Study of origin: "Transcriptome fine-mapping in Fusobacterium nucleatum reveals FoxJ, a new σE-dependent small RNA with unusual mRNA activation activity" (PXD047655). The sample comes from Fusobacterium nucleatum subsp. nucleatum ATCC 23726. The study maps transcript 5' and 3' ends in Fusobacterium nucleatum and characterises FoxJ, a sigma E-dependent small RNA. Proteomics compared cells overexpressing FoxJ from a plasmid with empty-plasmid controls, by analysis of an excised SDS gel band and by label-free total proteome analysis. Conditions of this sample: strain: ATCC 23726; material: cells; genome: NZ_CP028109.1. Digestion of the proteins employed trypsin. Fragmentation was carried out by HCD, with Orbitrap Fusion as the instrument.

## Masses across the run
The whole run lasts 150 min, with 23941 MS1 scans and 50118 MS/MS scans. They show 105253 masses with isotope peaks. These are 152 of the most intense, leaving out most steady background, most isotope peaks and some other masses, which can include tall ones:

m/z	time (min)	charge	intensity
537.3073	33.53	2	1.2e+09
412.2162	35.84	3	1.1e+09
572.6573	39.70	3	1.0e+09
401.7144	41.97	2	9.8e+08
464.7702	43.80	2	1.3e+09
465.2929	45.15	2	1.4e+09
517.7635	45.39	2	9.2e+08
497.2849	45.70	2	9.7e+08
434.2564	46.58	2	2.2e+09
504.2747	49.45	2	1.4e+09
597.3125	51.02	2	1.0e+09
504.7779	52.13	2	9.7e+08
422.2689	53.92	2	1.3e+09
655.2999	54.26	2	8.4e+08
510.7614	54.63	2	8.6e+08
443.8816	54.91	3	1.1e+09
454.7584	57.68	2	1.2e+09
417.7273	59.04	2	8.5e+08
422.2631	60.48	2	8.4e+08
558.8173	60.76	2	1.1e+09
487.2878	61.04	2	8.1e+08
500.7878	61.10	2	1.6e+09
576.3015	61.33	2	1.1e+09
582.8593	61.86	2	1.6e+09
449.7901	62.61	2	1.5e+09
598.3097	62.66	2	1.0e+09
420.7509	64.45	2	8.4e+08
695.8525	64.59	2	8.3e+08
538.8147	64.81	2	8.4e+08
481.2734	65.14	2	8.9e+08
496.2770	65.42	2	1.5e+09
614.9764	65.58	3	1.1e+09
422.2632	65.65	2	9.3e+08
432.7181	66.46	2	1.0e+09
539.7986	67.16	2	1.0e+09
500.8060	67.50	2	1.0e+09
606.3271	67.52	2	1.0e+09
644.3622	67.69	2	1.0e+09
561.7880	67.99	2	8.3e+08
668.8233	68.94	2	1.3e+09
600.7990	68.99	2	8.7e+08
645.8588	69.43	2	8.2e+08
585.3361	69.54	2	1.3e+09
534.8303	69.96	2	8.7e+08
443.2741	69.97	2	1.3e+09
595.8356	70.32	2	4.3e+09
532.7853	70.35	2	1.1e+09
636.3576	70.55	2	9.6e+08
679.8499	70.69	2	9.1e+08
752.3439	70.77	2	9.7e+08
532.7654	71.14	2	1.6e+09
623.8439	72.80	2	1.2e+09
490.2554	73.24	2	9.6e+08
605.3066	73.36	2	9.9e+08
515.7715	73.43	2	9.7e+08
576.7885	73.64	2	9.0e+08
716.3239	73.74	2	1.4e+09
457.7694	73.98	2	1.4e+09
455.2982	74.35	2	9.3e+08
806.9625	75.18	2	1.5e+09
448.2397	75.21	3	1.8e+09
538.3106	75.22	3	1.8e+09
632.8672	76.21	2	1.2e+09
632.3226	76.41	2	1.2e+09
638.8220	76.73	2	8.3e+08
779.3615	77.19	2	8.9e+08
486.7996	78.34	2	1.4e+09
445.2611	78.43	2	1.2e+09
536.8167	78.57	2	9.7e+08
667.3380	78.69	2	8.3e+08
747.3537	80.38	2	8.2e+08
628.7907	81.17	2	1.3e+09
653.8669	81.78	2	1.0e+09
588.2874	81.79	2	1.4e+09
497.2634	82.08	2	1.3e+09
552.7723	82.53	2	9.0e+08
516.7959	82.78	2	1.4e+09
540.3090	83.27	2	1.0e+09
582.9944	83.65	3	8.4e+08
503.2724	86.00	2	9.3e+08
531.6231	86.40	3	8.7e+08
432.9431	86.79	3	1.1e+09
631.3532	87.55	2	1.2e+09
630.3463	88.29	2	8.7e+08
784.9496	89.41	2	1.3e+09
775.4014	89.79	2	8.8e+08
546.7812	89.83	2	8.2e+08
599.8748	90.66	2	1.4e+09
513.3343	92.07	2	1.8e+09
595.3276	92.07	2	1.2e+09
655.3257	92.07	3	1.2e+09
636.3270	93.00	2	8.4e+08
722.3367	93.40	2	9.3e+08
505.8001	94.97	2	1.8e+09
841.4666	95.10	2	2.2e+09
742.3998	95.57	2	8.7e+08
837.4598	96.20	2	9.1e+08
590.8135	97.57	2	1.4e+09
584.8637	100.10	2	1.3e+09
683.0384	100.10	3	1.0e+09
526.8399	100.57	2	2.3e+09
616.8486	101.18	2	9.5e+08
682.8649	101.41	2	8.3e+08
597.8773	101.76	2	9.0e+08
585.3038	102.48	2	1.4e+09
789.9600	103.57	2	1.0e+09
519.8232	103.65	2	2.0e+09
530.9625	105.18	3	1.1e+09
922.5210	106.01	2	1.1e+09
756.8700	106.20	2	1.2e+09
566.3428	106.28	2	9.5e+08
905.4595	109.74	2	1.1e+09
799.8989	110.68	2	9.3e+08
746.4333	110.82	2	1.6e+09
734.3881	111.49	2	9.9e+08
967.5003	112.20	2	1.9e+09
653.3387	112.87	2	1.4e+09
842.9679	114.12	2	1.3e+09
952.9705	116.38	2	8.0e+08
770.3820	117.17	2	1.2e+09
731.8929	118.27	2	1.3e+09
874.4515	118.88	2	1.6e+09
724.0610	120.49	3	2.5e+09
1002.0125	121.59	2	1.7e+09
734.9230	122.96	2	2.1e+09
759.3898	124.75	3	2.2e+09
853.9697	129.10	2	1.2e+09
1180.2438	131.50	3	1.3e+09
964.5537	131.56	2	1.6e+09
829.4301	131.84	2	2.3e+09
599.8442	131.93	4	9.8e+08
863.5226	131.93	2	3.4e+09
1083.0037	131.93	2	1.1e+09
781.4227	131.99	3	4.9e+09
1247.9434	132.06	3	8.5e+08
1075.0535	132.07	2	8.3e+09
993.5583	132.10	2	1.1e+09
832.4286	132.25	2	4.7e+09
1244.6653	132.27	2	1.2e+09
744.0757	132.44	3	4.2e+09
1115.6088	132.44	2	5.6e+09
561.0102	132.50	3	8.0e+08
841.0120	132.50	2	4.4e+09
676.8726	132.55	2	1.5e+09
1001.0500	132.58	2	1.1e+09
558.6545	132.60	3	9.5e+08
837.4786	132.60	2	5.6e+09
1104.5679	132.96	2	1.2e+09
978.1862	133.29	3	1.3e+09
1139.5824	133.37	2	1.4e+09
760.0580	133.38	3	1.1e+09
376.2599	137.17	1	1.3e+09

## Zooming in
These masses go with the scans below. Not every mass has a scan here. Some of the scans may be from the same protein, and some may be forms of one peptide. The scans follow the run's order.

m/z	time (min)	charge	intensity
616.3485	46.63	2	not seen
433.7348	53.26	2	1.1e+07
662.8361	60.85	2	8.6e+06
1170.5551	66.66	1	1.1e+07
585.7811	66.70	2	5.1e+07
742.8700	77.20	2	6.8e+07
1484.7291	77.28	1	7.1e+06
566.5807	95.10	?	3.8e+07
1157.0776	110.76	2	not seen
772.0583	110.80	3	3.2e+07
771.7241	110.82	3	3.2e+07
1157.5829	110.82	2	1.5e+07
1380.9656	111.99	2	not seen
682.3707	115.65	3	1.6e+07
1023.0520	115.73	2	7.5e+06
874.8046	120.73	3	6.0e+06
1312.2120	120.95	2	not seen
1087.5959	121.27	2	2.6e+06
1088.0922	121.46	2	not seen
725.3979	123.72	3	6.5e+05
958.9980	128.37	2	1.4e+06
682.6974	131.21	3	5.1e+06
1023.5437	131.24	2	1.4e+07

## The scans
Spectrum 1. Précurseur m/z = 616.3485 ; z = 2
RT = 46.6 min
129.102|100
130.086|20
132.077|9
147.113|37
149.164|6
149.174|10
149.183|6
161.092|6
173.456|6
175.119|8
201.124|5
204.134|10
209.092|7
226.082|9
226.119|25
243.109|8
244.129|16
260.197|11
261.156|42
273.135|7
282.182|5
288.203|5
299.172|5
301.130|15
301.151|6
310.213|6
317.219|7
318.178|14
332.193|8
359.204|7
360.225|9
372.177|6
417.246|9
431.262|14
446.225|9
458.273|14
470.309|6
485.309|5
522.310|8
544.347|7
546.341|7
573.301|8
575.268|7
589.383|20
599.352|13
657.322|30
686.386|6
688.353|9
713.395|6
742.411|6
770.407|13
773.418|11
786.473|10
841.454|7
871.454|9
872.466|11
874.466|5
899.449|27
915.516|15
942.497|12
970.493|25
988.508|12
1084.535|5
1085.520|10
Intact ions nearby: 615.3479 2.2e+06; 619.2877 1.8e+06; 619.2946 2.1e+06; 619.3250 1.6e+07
Possible identities:
1. STKEEIIAVNK (99%)
Protein: Septum formation initiator (HMPREF0397_0873, D5RCD8)
Peak identities:
m/z 129.10: y1-18
m/z 130.09: y1-17
m/z 147.11: y1
m/z 161.09: a2
m/z 244.13: y2-17
m/z 261.16: y2
m/z 299.17: b3-18
m/z 360.23: y3
m/z 372.18: int. EEI
m/z 431.26: y4
m/z 446.23: b4
m/z 522.31: y9^2+
m/z 544.35: y5
m/z 575.27: b5
m/z 688.35: b6
m/z 786.47: y7
m/z 872.47: b8
m/z 915.52: y8

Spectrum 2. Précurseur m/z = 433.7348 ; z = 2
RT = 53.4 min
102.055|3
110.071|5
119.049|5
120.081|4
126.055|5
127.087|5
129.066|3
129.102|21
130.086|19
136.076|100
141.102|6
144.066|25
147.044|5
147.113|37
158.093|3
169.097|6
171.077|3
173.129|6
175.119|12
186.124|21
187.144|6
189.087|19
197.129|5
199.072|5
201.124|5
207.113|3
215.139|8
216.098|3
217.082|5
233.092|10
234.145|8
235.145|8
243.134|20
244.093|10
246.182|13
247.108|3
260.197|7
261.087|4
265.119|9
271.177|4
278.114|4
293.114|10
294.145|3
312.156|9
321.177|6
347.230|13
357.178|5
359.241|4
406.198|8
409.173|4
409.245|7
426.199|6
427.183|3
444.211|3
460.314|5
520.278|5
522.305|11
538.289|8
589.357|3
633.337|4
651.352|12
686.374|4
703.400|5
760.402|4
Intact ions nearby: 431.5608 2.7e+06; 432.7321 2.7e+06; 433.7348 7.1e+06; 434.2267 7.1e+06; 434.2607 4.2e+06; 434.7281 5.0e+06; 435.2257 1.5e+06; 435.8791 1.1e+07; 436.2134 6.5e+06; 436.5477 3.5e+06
Possible identities:
1. YNEISIK (98%)
Protein: Type III pantothenate kinase (coaX, Q8RFE4)
Peak identities:
m/z 102.06: Imm-E
m/z 129.10: y1-18
m/z 130.09: y1-17
m/z 136.08: Imm-Y
m/z 147.11: y1
m/z 260.20: y2
m/z 261.09: b2-17
m/z 278.11: b2
m/z 347.23: y3
m/z 357.18: int. NEI
m/z 444.21: int. NEIS
m/z 460.31: y4
m/z 589.36: y5
m/z 686.37: y6-17
m/z 703.40: y6

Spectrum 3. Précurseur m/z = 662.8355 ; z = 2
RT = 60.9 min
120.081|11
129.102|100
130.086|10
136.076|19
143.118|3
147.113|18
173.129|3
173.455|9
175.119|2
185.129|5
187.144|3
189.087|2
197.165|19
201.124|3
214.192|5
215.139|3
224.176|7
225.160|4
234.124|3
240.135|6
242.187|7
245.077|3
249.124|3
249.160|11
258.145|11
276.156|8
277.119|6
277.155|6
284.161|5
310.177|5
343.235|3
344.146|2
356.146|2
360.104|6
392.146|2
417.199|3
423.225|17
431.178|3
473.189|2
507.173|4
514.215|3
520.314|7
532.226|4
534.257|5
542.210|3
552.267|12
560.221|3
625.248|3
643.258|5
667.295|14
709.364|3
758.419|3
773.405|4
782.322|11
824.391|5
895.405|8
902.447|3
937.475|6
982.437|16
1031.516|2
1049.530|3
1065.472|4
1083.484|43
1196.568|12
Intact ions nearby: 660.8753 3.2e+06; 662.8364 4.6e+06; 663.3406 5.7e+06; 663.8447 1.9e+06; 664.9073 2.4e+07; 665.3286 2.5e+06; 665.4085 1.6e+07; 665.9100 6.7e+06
Possible identities:
1. KITSLDDEFEK (99%)
Protein: Septum formation initiator (HMPREF0397_0873, D5RCD8)
Peak identities:
m/z 120.08: Imm-F
m/z 129.10: y1-18
m/z 130.09: y1-17
m/z 147.11: y1
m/z 173.13: int. SL-28
m/z 187.14: int. IT-28
m/z 189.09: int. TS
m/z 201.12: int. SL
m/z 214.19: a2
m/z 215.14: int. IT
m/z 224.18: b2-18
m/z 225.16: b2-17
m/z 242.19: b2
m/z 245.08: int. DE
m/z 249.12: int. EF-28
m/z 258.15: y2-18
m/z 276.16: y2
m/z 277.12: int. EF
m/z 343.24: b3
m/z 344.15: int. LDD
m/z 360.10: int. DDE
m/z 392.15: int. DEF
m/z 417.20: int. TSLD
m/z 423.23: y3
m/z 431.18: int. SLDD
m/z 473.19: int. LDDE
m/z 507.17: int. DDEF
m/z 534.26: y4-18
m/z 552.27: y4
m/z 667.30: y5
m/z 773.41: b7
m/z 782.32: y6
m/z 895.41: y7
m/z 902.45: b8
m/z 982.44: y8
m/z 1065.47: y9-18
m/z 1083.48: y9
m/z 1196.57: y10

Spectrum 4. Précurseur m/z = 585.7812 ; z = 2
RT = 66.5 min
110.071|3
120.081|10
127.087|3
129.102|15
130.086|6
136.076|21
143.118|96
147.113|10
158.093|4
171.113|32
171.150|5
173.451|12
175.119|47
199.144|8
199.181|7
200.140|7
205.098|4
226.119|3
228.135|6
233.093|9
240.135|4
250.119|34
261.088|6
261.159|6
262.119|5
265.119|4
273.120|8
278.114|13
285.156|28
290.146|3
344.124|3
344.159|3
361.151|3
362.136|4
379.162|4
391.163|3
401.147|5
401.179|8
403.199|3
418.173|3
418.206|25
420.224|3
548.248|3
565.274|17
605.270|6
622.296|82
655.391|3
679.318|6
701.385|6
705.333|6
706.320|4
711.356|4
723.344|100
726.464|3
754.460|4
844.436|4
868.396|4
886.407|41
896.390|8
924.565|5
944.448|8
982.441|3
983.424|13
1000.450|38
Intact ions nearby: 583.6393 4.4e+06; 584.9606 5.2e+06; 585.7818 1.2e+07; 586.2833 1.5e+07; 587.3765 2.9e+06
Possible identities:
1. GINYTGFGADR (99%)
Protein: Type III pantothenate kinase (coaX, Q8RFE4)
Peak identities:
m/z 120.08: Imm-F
m/z 136.08: Imm-Y
m/z 143.12: a2
m/z 158.09: y1-17
m/z 171.11: b2
m/z 175.12: y1
m/z 200.14: int. IN-28
m/z 205.10: int. GF
m/z 228.14: int. IN
m/z 250.12: int. NY-28
m/z 262.12: int. GFG
m/z 265.12: int. YT
m/z 273.12: y2-17
m/z 278.11: int. NY
m/z 285.16: b3
m/z 290.15: y2
m/z 344.16: y3-17
m/z 361.15: int. NYT-18
m/z 379.16: int. NYT
m/z 391.16: int. FGAD
m/z 401.18: y4-17
m/z 418.21: y4
m/z 548.25: y5-17
m/z 565.27: y5
m/z 605.27: y6-17
m/z 622.30: y6
m/z 705.33: y7-18
m/z 706.32: y7-17
m/z 723.34: y7
m/z 868.40: y8-18
m/z 886.41: y8
m/z 982.44: y9-18
m/z 983.42: y9-17
m/z 1000.45: y9

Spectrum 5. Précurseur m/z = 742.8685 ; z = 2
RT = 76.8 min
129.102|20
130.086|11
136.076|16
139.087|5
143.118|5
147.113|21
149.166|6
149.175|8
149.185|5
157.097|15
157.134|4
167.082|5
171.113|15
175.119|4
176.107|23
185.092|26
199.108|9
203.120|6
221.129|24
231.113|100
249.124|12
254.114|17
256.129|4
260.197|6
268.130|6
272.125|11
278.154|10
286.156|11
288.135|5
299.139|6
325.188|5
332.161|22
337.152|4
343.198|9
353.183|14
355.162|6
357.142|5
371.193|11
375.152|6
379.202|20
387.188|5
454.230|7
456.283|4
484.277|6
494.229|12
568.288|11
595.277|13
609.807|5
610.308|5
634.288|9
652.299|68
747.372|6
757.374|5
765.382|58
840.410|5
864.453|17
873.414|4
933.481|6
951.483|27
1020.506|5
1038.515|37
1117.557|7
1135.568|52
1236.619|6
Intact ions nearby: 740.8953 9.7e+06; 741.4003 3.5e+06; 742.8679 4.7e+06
Possible identities:
1. FTTPSSVLGTDTMK (99%)
Protein: Type III pantothenate kinase (coaX, Q8RFE4)
Peak identities:
m/z 129.10: y1-18
m/z 130.09: y1-17
m/z 143.12: int. LG-28
m/z 147.11: y1
m/z 157.10: int. PS-28
m/z 167.08: int. PS-18
m/z 171.11: int. LG
m/z 185.09: int. PS
m/z 199.11: int. TP
m/z 221.13: a2
m/z 231.11: b2-18
m/z 249.12: b2
m/z 254.11: int. PSS-18
m/z 272.13: int. PSS
m/z 278.15: y2
m/z 332.16: b3-18
m/z 371.19: int. PSSV
m/z 375.15: int. GTDT
m/z 379.20: y3
m/z 387.19: int. TTPS
m/z 484.28: int. PSSVL
m/z 494.23: y4
m/z 568.29: y11^2+
m/z 595.28: y5
m/z 609.81: y12-18^2+
m/z 610.31: y12-18^2+ 13C
m/z 634.29: y6-18
m/z 652.30: y6
m/z 747.37: y7-18
m/z 765.38: y7
m/z 864.45: y8
m/z 933.48: y9-18
m/z 951.48: y9
m/z 1020.51: y10-18
m/z 1038.52: y10
m/z 1117.56: y11-18
m/z 1135.57: y11
m/z 1236.62: y12

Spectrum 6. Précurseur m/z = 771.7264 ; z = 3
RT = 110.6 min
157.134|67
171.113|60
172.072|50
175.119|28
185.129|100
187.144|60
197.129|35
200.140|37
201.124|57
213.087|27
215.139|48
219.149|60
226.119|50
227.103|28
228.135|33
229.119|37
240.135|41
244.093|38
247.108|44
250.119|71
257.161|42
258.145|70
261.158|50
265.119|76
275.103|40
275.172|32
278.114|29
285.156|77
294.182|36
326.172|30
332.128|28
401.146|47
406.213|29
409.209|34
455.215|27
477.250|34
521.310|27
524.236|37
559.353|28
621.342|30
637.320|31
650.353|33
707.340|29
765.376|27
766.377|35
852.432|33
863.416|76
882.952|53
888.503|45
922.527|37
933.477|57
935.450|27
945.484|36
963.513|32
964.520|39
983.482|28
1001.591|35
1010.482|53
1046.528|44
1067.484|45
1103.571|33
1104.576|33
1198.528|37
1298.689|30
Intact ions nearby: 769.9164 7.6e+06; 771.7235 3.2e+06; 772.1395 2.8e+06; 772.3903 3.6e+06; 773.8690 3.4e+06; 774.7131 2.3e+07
Possible identities:
1. GINYTGFGADRIIDITEAMQK (90%)
Protein: Type III pantothenate kinase (coaX, Q8RFE4)
Peak identities:
m/z 171.11: b2
m/z 244.09: int. GAD
m/z 257.16: a3
m/z 258.15: y2-17
m/z 275.17: y2
m/z 285.16: b3
m/z 332.13: int. EAM
m/z 406.21: y3
m/z 477.25: y4
m/z 650.35: y11-18^2+
m/z 707.34: y6
m/z 882.95: y16^2+
m/z 933.48: y17^2+
m/z 935.45: y8
m/z 945.48: b18-18^2+

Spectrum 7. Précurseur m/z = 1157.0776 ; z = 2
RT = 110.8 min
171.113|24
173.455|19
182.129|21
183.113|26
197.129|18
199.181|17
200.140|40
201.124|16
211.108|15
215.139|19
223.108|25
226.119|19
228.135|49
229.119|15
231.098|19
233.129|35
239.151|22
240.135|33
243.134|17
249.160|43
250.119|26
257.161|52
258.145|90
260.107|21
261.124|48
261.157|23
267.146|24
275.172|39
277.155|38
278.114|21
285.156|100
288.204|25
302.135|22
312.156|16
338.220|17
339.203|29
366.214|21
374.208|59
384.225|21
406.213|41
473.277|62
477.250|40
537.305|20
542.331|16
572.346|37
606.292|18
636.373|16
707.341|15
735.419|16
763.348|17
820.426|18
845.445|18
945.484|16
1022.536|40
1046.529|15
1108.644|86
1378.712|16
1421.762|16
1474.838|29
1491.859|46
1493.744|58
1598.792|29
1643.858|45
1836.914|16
Same neutral mass as scan 6, in a different charge state and at about the same time. The peaks in common include that scan's b2, b3, y2, y3, y4 and y6.
Possible identities:
1. GINYTGFGADRIIDITEAMQK (90%)
Protein: Type III pantothenate kinase (coaX, Q8RFE4)
Peak identities:
m/z 171.11: b2
m/z 257.16: a3
m/z 258.15: y2-17
m/z 267.15: b3-18
m/z 275.17: y2
m/z 285.16: b3
m/z 302.14: int. TEA
m/z 406.21: y3
m/z 477.25: y4
m/z 606.29: b6
m/z 707.34: y6
m/z 820.43: y7
m/z 945.48: b18-18^2+
m/z 1378.71: b13
m/z 1493.74: b14
m/z 1836.91: b17

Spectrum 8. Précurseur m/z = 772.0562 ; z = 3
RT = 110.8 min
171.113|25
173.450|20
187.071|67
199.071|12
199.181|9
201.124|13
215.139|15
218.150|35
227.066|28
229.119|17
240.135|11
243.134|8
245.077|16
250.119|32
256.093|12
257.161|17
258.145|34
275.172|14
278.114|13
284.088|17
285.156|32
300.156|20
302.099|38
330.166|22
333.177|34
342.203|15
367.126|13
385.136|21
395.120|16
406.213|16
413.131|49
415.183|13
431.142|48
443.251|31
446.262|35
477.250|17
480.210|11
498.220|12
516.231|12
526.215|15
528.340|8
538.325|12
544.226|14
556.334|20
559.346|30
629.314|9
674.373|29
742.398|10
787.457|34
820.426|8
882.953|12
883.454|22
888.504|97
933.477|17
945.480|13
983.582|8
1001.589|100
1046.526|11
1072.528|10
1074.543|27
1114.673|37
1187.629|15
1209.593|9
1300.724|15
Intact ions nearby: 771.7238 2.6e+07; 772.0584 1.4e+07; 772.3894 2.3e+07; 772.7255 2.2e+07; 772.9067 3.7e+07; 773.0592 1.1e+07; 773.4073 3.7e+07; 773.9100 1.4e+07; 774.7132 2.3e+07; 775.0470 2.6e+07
Possible identities:
1. GINYTGFGADRIIDITEAMQK selected as M+1 (90%)
Protein: Type III pantothenate kinase (coaX, Q8RFE4)
Peak identities:
m/z 171.11: b2
m/z 257.16: a3
m/z 258.15: y2-17
m/z 275.17: y2
m/z 285.16: b3
m/z 406.21: y3
m/z 477.25: y4
m/z 820.43: y7
m/z 882.95: y16^2+
m/z 883.45: y16^2+ 13C
m/z 933.48: y17^2+
m/z 945.48: b18-18^2+

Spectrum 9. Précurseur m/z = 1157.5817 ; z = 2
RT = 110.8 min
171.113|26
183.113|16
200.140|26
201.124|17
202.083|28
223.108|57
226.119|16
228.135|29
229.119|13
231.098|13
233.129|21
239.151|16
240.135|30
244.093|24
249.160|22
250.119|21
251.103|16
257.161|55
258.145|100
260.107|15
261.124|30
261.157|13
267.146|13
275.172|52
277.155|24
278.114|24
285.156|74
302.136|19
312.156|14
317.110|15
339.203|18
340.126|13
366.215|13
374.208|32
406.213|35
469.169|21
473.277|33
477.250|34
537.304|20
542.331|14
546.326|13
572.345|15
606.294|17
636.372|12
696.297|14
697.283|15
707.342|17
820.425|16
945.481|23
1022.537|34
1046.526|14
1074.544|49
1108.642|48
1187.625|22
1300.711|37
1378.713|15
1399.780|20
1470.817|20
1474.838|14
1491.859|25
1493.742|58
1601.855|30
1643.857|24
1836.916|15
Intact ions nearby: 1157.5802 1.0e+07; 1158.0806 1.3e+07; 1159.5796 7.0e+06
Possible identities:
1. GINYTGFGADRIIDITEAMQK selected as M+1 (90%)
Protein: Type III pantothenate kinase (coaX, Q8RFE4)
Peak identities:
m/z 171.11: b2
m/z 244.09: int. GAD
m/z 257.16: a3
m/z 258.15: y2-17
m/z 267.15: b3-18
m/z 275.17: y2
m/z 285.16: b3
m/z 302.14: int. TEA
m/z 406.21: y3
m/z 477.25: y4
m/z 606.29: b6
m/z 707.34: y6
m/z 820.43: y7
m/z 945.48: b18-18^2+
m/z 1378.71: b13
m/z 1493.74: b14
m/z 1836.92: b17

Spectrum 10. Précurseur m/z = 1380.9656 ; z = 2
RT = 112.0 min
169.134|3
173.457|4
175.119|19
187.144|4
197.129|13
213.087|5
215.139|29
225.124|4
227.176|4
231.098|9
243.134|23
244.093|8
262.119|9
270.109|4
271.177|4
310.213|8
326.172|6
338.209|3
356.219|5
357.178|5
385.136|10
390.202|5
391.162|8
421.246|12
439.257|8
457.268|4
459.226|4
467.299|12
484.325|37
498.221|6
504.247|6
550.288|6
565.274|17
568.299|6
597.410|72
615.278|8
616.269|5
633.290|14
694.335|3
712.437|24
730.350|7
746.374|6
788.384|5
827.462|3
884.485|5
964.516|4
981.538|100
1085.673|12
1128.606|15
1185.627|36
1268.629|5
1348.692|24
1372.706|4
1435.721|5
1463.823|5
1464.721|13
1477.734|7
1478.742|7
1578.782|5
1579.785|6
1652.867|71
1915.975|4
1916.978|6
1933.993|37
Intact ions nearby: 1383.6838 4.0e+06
Possible identities: unknown

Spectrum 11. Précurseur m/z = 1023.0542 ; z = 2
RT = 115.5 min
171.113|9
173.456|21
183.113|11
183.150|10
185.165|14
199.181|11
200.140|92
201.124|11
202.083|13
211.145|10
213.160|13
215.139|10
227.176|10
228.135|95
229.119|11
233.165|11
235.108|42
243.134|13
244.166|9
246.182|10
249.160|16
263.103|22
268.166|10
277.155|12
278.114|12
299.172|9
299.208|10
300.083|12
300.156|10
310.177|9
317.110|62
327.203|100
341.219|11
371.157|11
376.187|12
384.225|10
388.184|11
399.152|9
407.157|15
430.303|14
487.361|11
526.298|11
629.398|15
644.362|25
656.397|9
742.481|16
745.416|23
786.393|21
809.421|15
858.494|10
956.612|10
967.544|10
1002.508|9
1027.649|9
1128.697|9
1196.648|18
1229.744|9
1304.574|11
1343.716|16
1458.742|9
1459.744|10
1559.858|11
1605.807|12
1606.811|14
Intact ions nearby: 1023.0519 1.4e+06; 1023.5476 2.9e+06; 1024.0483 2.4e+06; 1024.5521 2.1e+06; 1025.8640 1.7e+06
Possible identities:
1. NLVIFDFGTATTYDVLKK (90%)
Protein: Type III pantothenate kinase (coaX, Q8RFE4)
Peak identities:
m/z 200.14: a2
m/z 228.14: b2
m/z 299.21: a3
m/z 310.18: b3-17
m/z 327.20: b3
m/z 376.19: int. IFD
m/z 487.36: y4
m/z 967.54: y8
m/z 1196.65: y11
m/z 1343.72: y12
m/z 1458.74: y13
m/z 1459.74: y13 13C
m/z 1605.81: y14
m/z 1606.81: y14 13C
Likely also present: SNDVAGDGTTTATILAQAIVK [z=2] - b2 202.08, y2 246.18, b3 317.11, y4 430.30, y6 629.40, y7 742.48, y9 956.61, y10 1027.65, y11 1128.70, y12 1229.74, y16 1559.86

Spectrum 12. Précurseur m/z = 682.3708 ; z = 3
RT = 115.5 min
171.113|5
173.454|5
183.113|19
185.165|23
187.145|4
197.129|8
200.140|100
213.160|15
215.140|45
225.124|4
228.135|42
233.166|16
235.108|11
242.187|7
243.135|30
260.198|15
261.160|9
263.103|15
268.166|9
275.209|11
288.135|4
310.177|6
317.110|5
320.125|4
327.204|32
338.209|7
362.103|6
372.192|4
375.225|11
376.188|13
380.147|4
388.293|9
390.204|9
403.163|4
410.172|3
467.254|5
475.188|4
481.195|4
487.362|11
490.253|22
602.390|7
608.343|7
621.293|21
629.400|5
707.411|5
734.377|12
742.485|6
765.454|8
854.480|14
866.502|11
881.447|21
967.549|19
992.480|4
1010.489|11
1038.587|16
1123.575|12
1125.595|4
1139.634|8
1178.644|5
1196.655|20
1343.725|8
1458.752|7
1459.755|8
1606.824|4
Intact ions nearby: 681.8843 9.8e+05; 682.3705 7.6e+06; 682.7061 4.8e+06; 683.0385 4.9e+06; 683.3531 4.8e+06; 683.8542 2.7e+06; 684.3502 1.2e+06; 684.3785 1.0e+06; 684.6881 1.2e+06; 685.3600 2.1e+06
Same neutral mass as scan 11, in a different charge state and at about the same time. Recurring here: that scan's b2, b3, y4, y8, y11, y12 and y13.
Possible identities:
1. NLVIFDFGTATTYDVLKK (99%)
Protein: Type III pantothenate kinase (coaX, Q8RFE4)
Peak identities:
m/z 200.14: a2
m/z 228.14: b2
m/z 275.21: y2
m/z 310.18: b3-17
m/z 320.13: int. DFG
m/z 327.20: b3
m/z 376.19: int. IFD
m/z 380.15: int. TYD
m/z 388.29: y3
m/z 410.17: int. FDF
m/z 481.20: int. TTYD
m/z 487.36: y4
m/z 602.39: y5
m/z 765.45: y6
m/z 866.50: y7
m/z 967.55: y8
m/z 1038.59: y9
m/z 1139.63: y10
m/z 1178.64: y11-18
m/z 1196.66: y11
m/z 1343.73: y12
m/z 1458.75: y13
m/z 1459.76: y13 13C

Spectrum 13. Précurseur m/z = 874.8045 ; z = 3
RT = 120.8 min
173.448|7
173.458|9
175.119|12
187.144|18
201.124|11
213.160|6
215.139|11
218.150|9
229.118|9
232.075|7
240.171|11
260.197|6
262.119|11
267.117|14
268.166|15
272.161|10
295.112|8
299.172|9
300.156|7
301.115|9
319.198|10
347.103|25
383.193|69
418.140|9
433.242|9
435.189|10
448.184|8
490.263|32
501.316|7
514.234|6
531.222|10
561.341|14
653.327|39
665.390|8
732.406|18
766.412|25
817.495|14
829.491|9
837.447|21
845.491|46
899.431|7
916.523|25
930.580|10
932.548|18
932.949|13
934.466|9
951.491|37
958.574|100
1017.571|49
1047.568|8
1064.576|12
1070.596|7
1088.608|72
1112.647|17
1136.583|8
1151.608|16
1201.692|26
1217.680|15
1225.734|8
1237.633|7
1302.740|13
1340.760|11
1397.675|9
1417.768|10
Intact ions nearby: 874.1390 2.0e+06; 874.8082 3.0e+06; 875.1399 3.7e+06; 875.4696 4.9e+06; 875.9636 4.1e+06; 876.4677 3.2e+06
Possible identities:
1. KGVYIGGGILPGIDMSINALYGNTAK (99%)
Protein: Type III pantothenate kinase (coaX, Q8RFE4)
Peak identities:
m/z 201.12: y2-17
m/z 218.15: y2
m/z 229.12: int. ID
m/z 268.17: b3-17
m/z 299.17: int. INA
m/z 319.20: y3
m/z 383.19: int. PGID
m/z 433.24: y4
m/z 490.26: y5
m/z 514.23: int. PGIDM
m/z 561.34: b5
m/z 653.33: y6
m/z 732.41: b8
m/z 766.41: y7
m/z 817.50: a9
m/z 837.45: y8
m/z 845.49: b9
m/z 930.58: a10
m/z 934.47: y9-17
m/z 951.49: y9
m/z 958.57: b10
m/z 1064.58: y10
m/z 1112.65: b12
m/z 1151.61: y11
m/z 1225.73: b13
m/z 1340.76: b14
m/z 1397.68: y13
Likely also present: FGGADTLATSNTIAAAIR [z=2] - y1 175.12, b3 262.12, b5 448.18, y5 501.32, y8 829.49, y9 916.52, y10 1017.57, y11 1088.61, y12 1201.69, y13 1302.74, y14 1417.77

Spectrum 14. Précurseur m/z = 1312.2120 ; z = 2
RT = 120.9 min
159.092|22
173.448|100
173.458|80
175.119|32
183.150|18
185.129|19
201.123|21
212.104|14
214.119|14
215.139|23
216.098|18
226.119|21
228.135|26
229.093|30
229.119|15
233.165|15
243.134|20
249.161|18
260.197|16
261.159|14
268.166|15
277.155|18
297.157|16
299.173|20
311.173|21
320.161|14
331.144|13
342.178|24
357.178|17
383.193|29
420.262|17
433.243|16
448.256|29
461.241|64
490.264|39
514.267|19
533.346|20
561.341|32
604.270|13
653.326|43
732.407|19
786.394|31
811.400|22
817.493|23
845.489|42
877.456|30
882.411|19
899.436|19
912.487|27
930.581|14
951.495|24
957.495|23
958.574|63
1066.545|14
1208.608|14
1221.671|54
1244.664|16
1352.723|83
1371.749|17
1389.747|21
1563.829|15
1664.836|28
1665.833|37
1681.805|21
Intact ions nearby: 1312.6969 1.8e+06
Possible identities:
1. KGVYIGGGILPGIDMSINALYGNTAK selected as M+1 (90%)
Protein: Type III pantothenate kinase (coaX, Q8RFE4)
Peak identities:
m/z 201.12: y2-17
m/z 228.14: int. IGG
m/z 268.17: b3-17
m/z 299.17: int. INA
m/z 320.16: int. GVY
m/z 383.19: int. PGID
m/z 420.26: a4
m/z 433.24: y4
m/z 448.26: b4
m/z 490.26: y5
m/z 533.35: a5
m/z 561.34: b5
m/z 653.33: y6
m/z 732.41: b8
m/z 817.49: a9
m/z 845.49: b9
m/z 930.58: a10
m/z 951.50: y9
m/z 958.57: b10
m/z 1664.84: y16
m/z 1665.83: y16 13C

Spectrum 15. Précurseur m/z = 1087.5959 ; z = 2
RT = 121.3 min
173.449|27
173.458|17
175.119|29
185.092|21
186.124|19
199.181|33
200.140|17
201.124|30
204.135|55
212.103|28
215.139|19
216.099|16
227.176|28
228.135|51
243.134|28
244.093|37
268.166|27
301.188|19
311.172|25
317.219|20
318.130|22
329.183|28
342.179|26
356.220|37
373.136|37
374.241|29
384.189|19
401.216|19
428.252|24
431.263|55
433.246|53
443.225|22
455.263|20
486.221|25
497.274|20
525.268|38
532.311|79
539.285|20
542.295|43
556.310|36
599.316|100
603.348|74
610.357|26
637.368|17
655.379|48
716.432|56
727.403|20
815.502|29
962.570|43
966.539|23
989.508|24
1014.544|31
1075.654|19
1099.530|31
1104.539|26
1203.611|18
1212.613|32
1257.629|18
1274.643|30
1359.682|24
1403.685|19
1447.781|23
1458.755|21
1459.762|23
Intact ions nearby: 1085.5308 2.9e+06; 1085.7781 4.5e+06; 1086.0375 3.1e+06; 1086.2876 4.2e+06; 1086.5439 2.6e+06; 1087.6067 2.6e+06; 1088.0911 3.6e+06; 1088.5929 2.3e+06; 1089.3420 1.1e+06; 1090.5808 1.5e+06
Possible identities:
1. KINEELNEEIFVLATGGLGK (90%)
Protein: Type III pantothenate kinase (coaX, Q8RFE4)
Peak identities:
m/z 186.12: y2-18
m/z 204.14: y2
m/z 216.10: int. TGG
m/z 228.14: int. GGL
m/z 317.22: y3
m/z 329.18: int. TGGL
m/z 373.14: int. NEE
m/z 374.24: y4
m/z 431.26: y5
m/z 486.22: int. INEE
m/z 532.31: y6
m/z 603.35: y7
m/z 716.43: y8
m/z 727.40: b6
m/z 815.50: y9
m/z 962.57: y10
m/z 1014.54: b19^2+
m/z 1075.65: y11
m/z 1099.53: b9
m/z 1212.61: b10
m/z 1359.68: b11
m/z 1447.78: y14
m/z 1458.76: b12
m/z 1459.76: b12 13C

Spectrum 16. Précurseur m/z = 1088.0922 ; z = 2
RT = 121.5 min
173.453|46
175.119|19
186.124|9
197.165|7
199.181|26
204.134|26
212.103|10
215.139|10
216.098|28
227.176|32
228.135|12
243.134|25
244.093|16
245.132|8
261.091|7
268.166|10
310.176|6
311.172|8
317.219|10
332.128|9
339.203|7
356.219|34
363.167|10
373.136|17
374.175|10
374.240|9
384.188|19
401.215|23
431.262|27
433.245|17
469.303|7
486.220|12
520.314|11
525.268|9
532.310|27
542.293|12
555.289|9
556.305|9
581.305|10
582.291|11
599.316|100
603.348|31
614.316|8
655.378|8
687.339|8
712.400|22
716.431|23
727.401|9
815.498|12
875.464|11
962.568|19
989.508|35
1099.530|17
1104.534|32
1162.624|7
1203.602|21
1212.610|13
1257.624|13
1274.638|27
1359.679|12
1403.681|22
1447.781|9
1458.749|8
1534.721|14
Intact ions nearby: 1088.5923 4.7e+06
Possible identities:
1. KINEELNEEIFVLATGGLGK selected as M+1 (99%)
Protein: Type III pantothenate kinase (coaX, Q8RFE4)
Peak identities:
m/z 186.12: y2-18
m/z 204.13: y2
m/z 216.10: int. TGG
m/z 228.14: int. GGL
m/z 317.22: y3
m/z 339.20: b3-17
m/z 373.14: int. NEE
m/z 374.24: y4
m/z 431.26: y5
m/z 486.22: int. INEE
m/z 532.31: y6
m/z 603.35: y7
m/z 614.32: b5
m/z 716.43: y8
m/z 727.40: b6
m/z 815.50: y9
m/z 962.57: y10
m/z 1099.53: b9
m/z 1212.61: b10
m/z 1359.68: b11
m/z 1447.78: y14
m/z 1458.75: b12

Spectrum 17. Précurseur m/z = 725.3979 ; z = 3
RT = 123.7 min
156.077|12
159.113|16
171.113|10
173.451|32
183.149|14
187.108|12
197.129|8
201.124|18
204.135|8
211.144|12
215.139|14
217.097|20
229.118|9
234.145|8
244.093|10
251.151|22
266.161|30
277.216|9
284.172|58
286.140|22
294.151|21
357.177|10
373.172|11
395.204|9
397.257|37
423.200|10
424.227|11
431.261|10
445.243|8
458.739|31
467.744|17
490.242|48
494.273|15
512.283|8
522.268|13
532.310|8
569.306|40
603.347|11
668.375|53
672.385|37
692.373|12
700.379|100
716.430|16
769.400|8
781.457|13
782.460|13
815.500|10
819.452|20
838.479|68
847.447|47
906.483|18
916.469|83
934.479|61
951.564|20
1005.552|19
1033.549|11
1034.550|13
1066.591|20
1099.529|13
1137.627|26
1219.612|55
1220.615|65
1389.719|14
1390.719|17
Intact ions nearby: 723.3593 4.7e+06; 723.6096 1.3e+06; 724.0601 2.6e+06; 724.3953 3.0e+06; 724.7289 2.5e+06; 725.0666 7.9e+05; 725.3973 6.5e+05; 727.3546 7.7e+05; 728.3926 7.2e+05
Same neutral mass as scan 15, at another charge, but 2 min later. The peaks in common include scan 15's b9, y2, y5, y6, y7, y8 and y9.
Possible identities:
1. KINEELNEEIFVLATGGLGK (90%)
Protein: Type III pantothenate kinase (coaX, Q8RFE4)
Peak identities:
m/z 159.11: y3^2+
m/z 187.11: y2-17
m/z 204.14: y2
m/z 431.26: y5
m/z 532.31: y6
m/z 603.35: y7
m/z 716.43: y8
m/z 815.50: y9
m/z 1099.53: b9
Likely also present: DRFAPIFSVADLGIVGDLHK [z=3] - y2 284.17, y3 397.26, b4 490.24, y4 512.28, y5 569.31, y6 668.38, b6 700.38, y7 781.46, y8 838.48, b7 847.45, b8 934.48, y9 951.56, b9 1033.55, y10 1066.59, y11 1137.63, b11 1219.61, b13 1389.72

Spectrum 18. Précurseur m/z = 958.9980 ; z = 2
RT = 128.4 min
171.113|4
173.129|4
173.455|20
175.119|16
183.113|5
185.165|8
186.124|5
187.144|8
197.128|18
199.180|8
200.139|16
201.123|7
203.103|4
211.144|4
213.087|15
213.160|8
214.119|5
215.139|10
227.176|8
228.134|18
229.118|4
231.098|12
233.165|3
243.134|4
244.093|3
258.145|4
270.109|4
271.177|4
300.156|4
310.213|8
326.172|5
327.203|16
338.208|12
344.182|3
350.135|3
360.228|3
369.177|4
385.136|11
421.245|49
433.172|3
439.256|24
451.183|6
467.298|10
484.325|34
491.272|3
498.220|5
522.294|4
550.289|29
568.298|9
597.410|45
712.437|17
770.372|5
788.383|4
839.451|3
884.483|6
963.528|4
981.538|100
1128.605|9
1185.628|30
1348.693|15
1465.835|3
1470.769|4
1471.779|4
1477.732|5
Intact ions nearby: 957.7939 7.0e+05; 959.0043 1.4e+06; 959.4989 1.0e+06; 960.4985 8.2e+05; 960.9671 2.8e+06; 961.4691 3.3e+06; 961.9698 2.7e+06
Against scan 12, the neutral mass is about 128.11 Da lighter. The peaks in common include scan 12's b2 and b3. Moved by the same mass: that scan's y8 to 839.45 (y7 here).
Possible identities:
1. NLVIFDFGTATTYDVLK (90%)
Protein: Type III pantothenate kinase (coaX, Q8RFE4)
Peak identities:
m/z 200.14: a2
m/z 228.13: b2
m/z 327.20: b3
m/z 839.45: y7
m/z 1477.73: y13

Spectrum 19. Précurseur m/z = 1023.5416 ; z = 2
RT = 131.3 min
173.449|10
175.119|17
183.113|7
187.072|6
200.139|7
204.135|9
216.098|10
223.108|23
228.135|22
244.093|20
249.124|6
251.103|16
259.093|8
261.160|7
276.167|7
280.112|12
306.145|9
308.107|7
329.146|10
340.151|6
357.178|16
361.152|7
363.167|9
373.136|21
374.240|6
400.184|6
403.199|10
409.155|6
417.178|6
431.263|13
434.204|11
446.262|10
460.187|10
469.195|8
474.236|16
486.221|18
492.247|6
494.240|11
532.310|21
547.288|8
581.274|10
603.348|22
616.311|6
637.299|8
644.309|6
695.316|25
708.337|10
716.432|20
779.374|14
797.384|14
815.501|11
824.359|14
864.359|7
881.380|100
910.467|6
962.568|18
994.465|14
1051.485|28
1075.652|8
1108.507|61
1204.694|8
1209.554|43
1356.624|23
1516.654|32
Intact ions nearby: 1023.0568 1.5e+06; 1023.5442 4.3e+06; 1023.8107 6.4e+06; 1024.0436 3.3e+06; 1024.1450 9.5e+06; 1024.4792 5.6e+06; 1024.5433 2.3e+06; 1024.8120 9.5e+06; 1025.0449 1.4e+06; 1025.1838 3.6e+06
Relative to scan 17, the neutral mass is about 128.10 Da lighter. The peaks in common include scan 17's y2, y5, y6, y7, y8 and y9.
Possible identities:
1. INEELNEEIFVLATGGLGK (99%)
Protein: Type III pantothenate kinase (coaX, Q8RFE4)
Peak identities:
m/z 200.14: a2
m/z 204.14: y2
m/z 216.10: int. TGG
m/z 228.14: b2
m/z 340.15: b3-17
m/z 357.18: b3
m/z 373.14: int. NEE
m/z 374.24: y4
m/z 431.26: y5
m/z 469.20: b4-17
m/z 486.22: b4
m/z 532.31: y6
m/z 603.35: y7
m/z 716.43: y8
m/z 815.50: y9
m/z 962.57: y10
m/z 1075.65: y11
m/z 1204.69: y12

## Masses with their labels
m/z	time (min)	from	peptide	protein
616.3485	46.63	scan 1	STKEEIIAVNK	Septum formation initiator (D5RCD8)
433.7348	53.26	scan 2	YNEISIK	coaX
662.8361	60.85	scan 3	KITSLDDEFEK	Septum formation initiator (D5RCD8)
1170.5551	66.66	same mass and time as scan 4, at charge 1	GINYTGFGADR	coaX
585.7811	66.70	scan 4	GINYTGFGADR	coaX
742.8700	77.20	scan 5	FTTPSSVLGTDTMK	coaX
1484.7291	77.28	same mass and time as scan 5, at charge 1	FTTPSSVLGTDTMK	coaX
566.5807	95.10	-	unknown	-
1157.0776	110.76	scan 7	GINYTGFGADRIIDITEAMQK	coaX
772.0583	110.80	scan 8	GINYTGFGADRIIDITEAMQK selected as M+1	coaX
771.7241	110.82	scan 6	GINYTGFGADRIIDITEAMQK	coaX
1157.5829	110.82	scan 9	GINYTGFGADRIIDITEAMQK selected as M+1	coaX
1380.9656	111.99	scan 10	unknown	-
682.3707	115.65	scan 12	NLVIFDFGTATTYDVLKK	coaX
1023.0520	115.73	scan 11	NLVIFDFGTATTYDVLKK	coaX
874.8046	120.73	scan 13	KGVYIGGGILPGIDMSINALYGNTAK	coaX
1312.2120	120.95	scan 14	KGVYIGGGILPGIDMSINALYGNTAK selected as M+1	coaX
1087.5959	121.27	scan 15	KINEELNEEIFVLATGGLGK	coaX
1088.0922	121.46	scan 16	KINEELNEEIFVLATGGLGK selected as M+1	coaX
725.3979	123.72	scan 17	KINEELNEEIFVLATGGLGK	coaX
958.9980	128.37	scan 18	NLVIFDFGTATTYDVLK	coaX
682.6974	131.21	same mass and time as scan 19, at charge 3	INEELNEEIFVLATGGLGK	coaX
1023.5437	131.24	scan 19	INEELNEEIFVLATGGLGK	coaX

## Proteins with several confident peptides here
- Scans 1 and 3: 2 peptides of Septum formation initiator (HMPREF0397_0873, D5RCD8). These scans cover residues 34-44 and 59-69 of its 104 residues.
- Scans 2, 4, 5, 6, 7, 8, 9, 11, 12, 13, 14, 15, 16, 17, 18 and 19: 9 peptides of Type III pantothenate kinase (coaX, Q8RFE4). These scans cover residues 50-56, 102-122, 127-169, 175-188 and 208-227 of its 256 residues.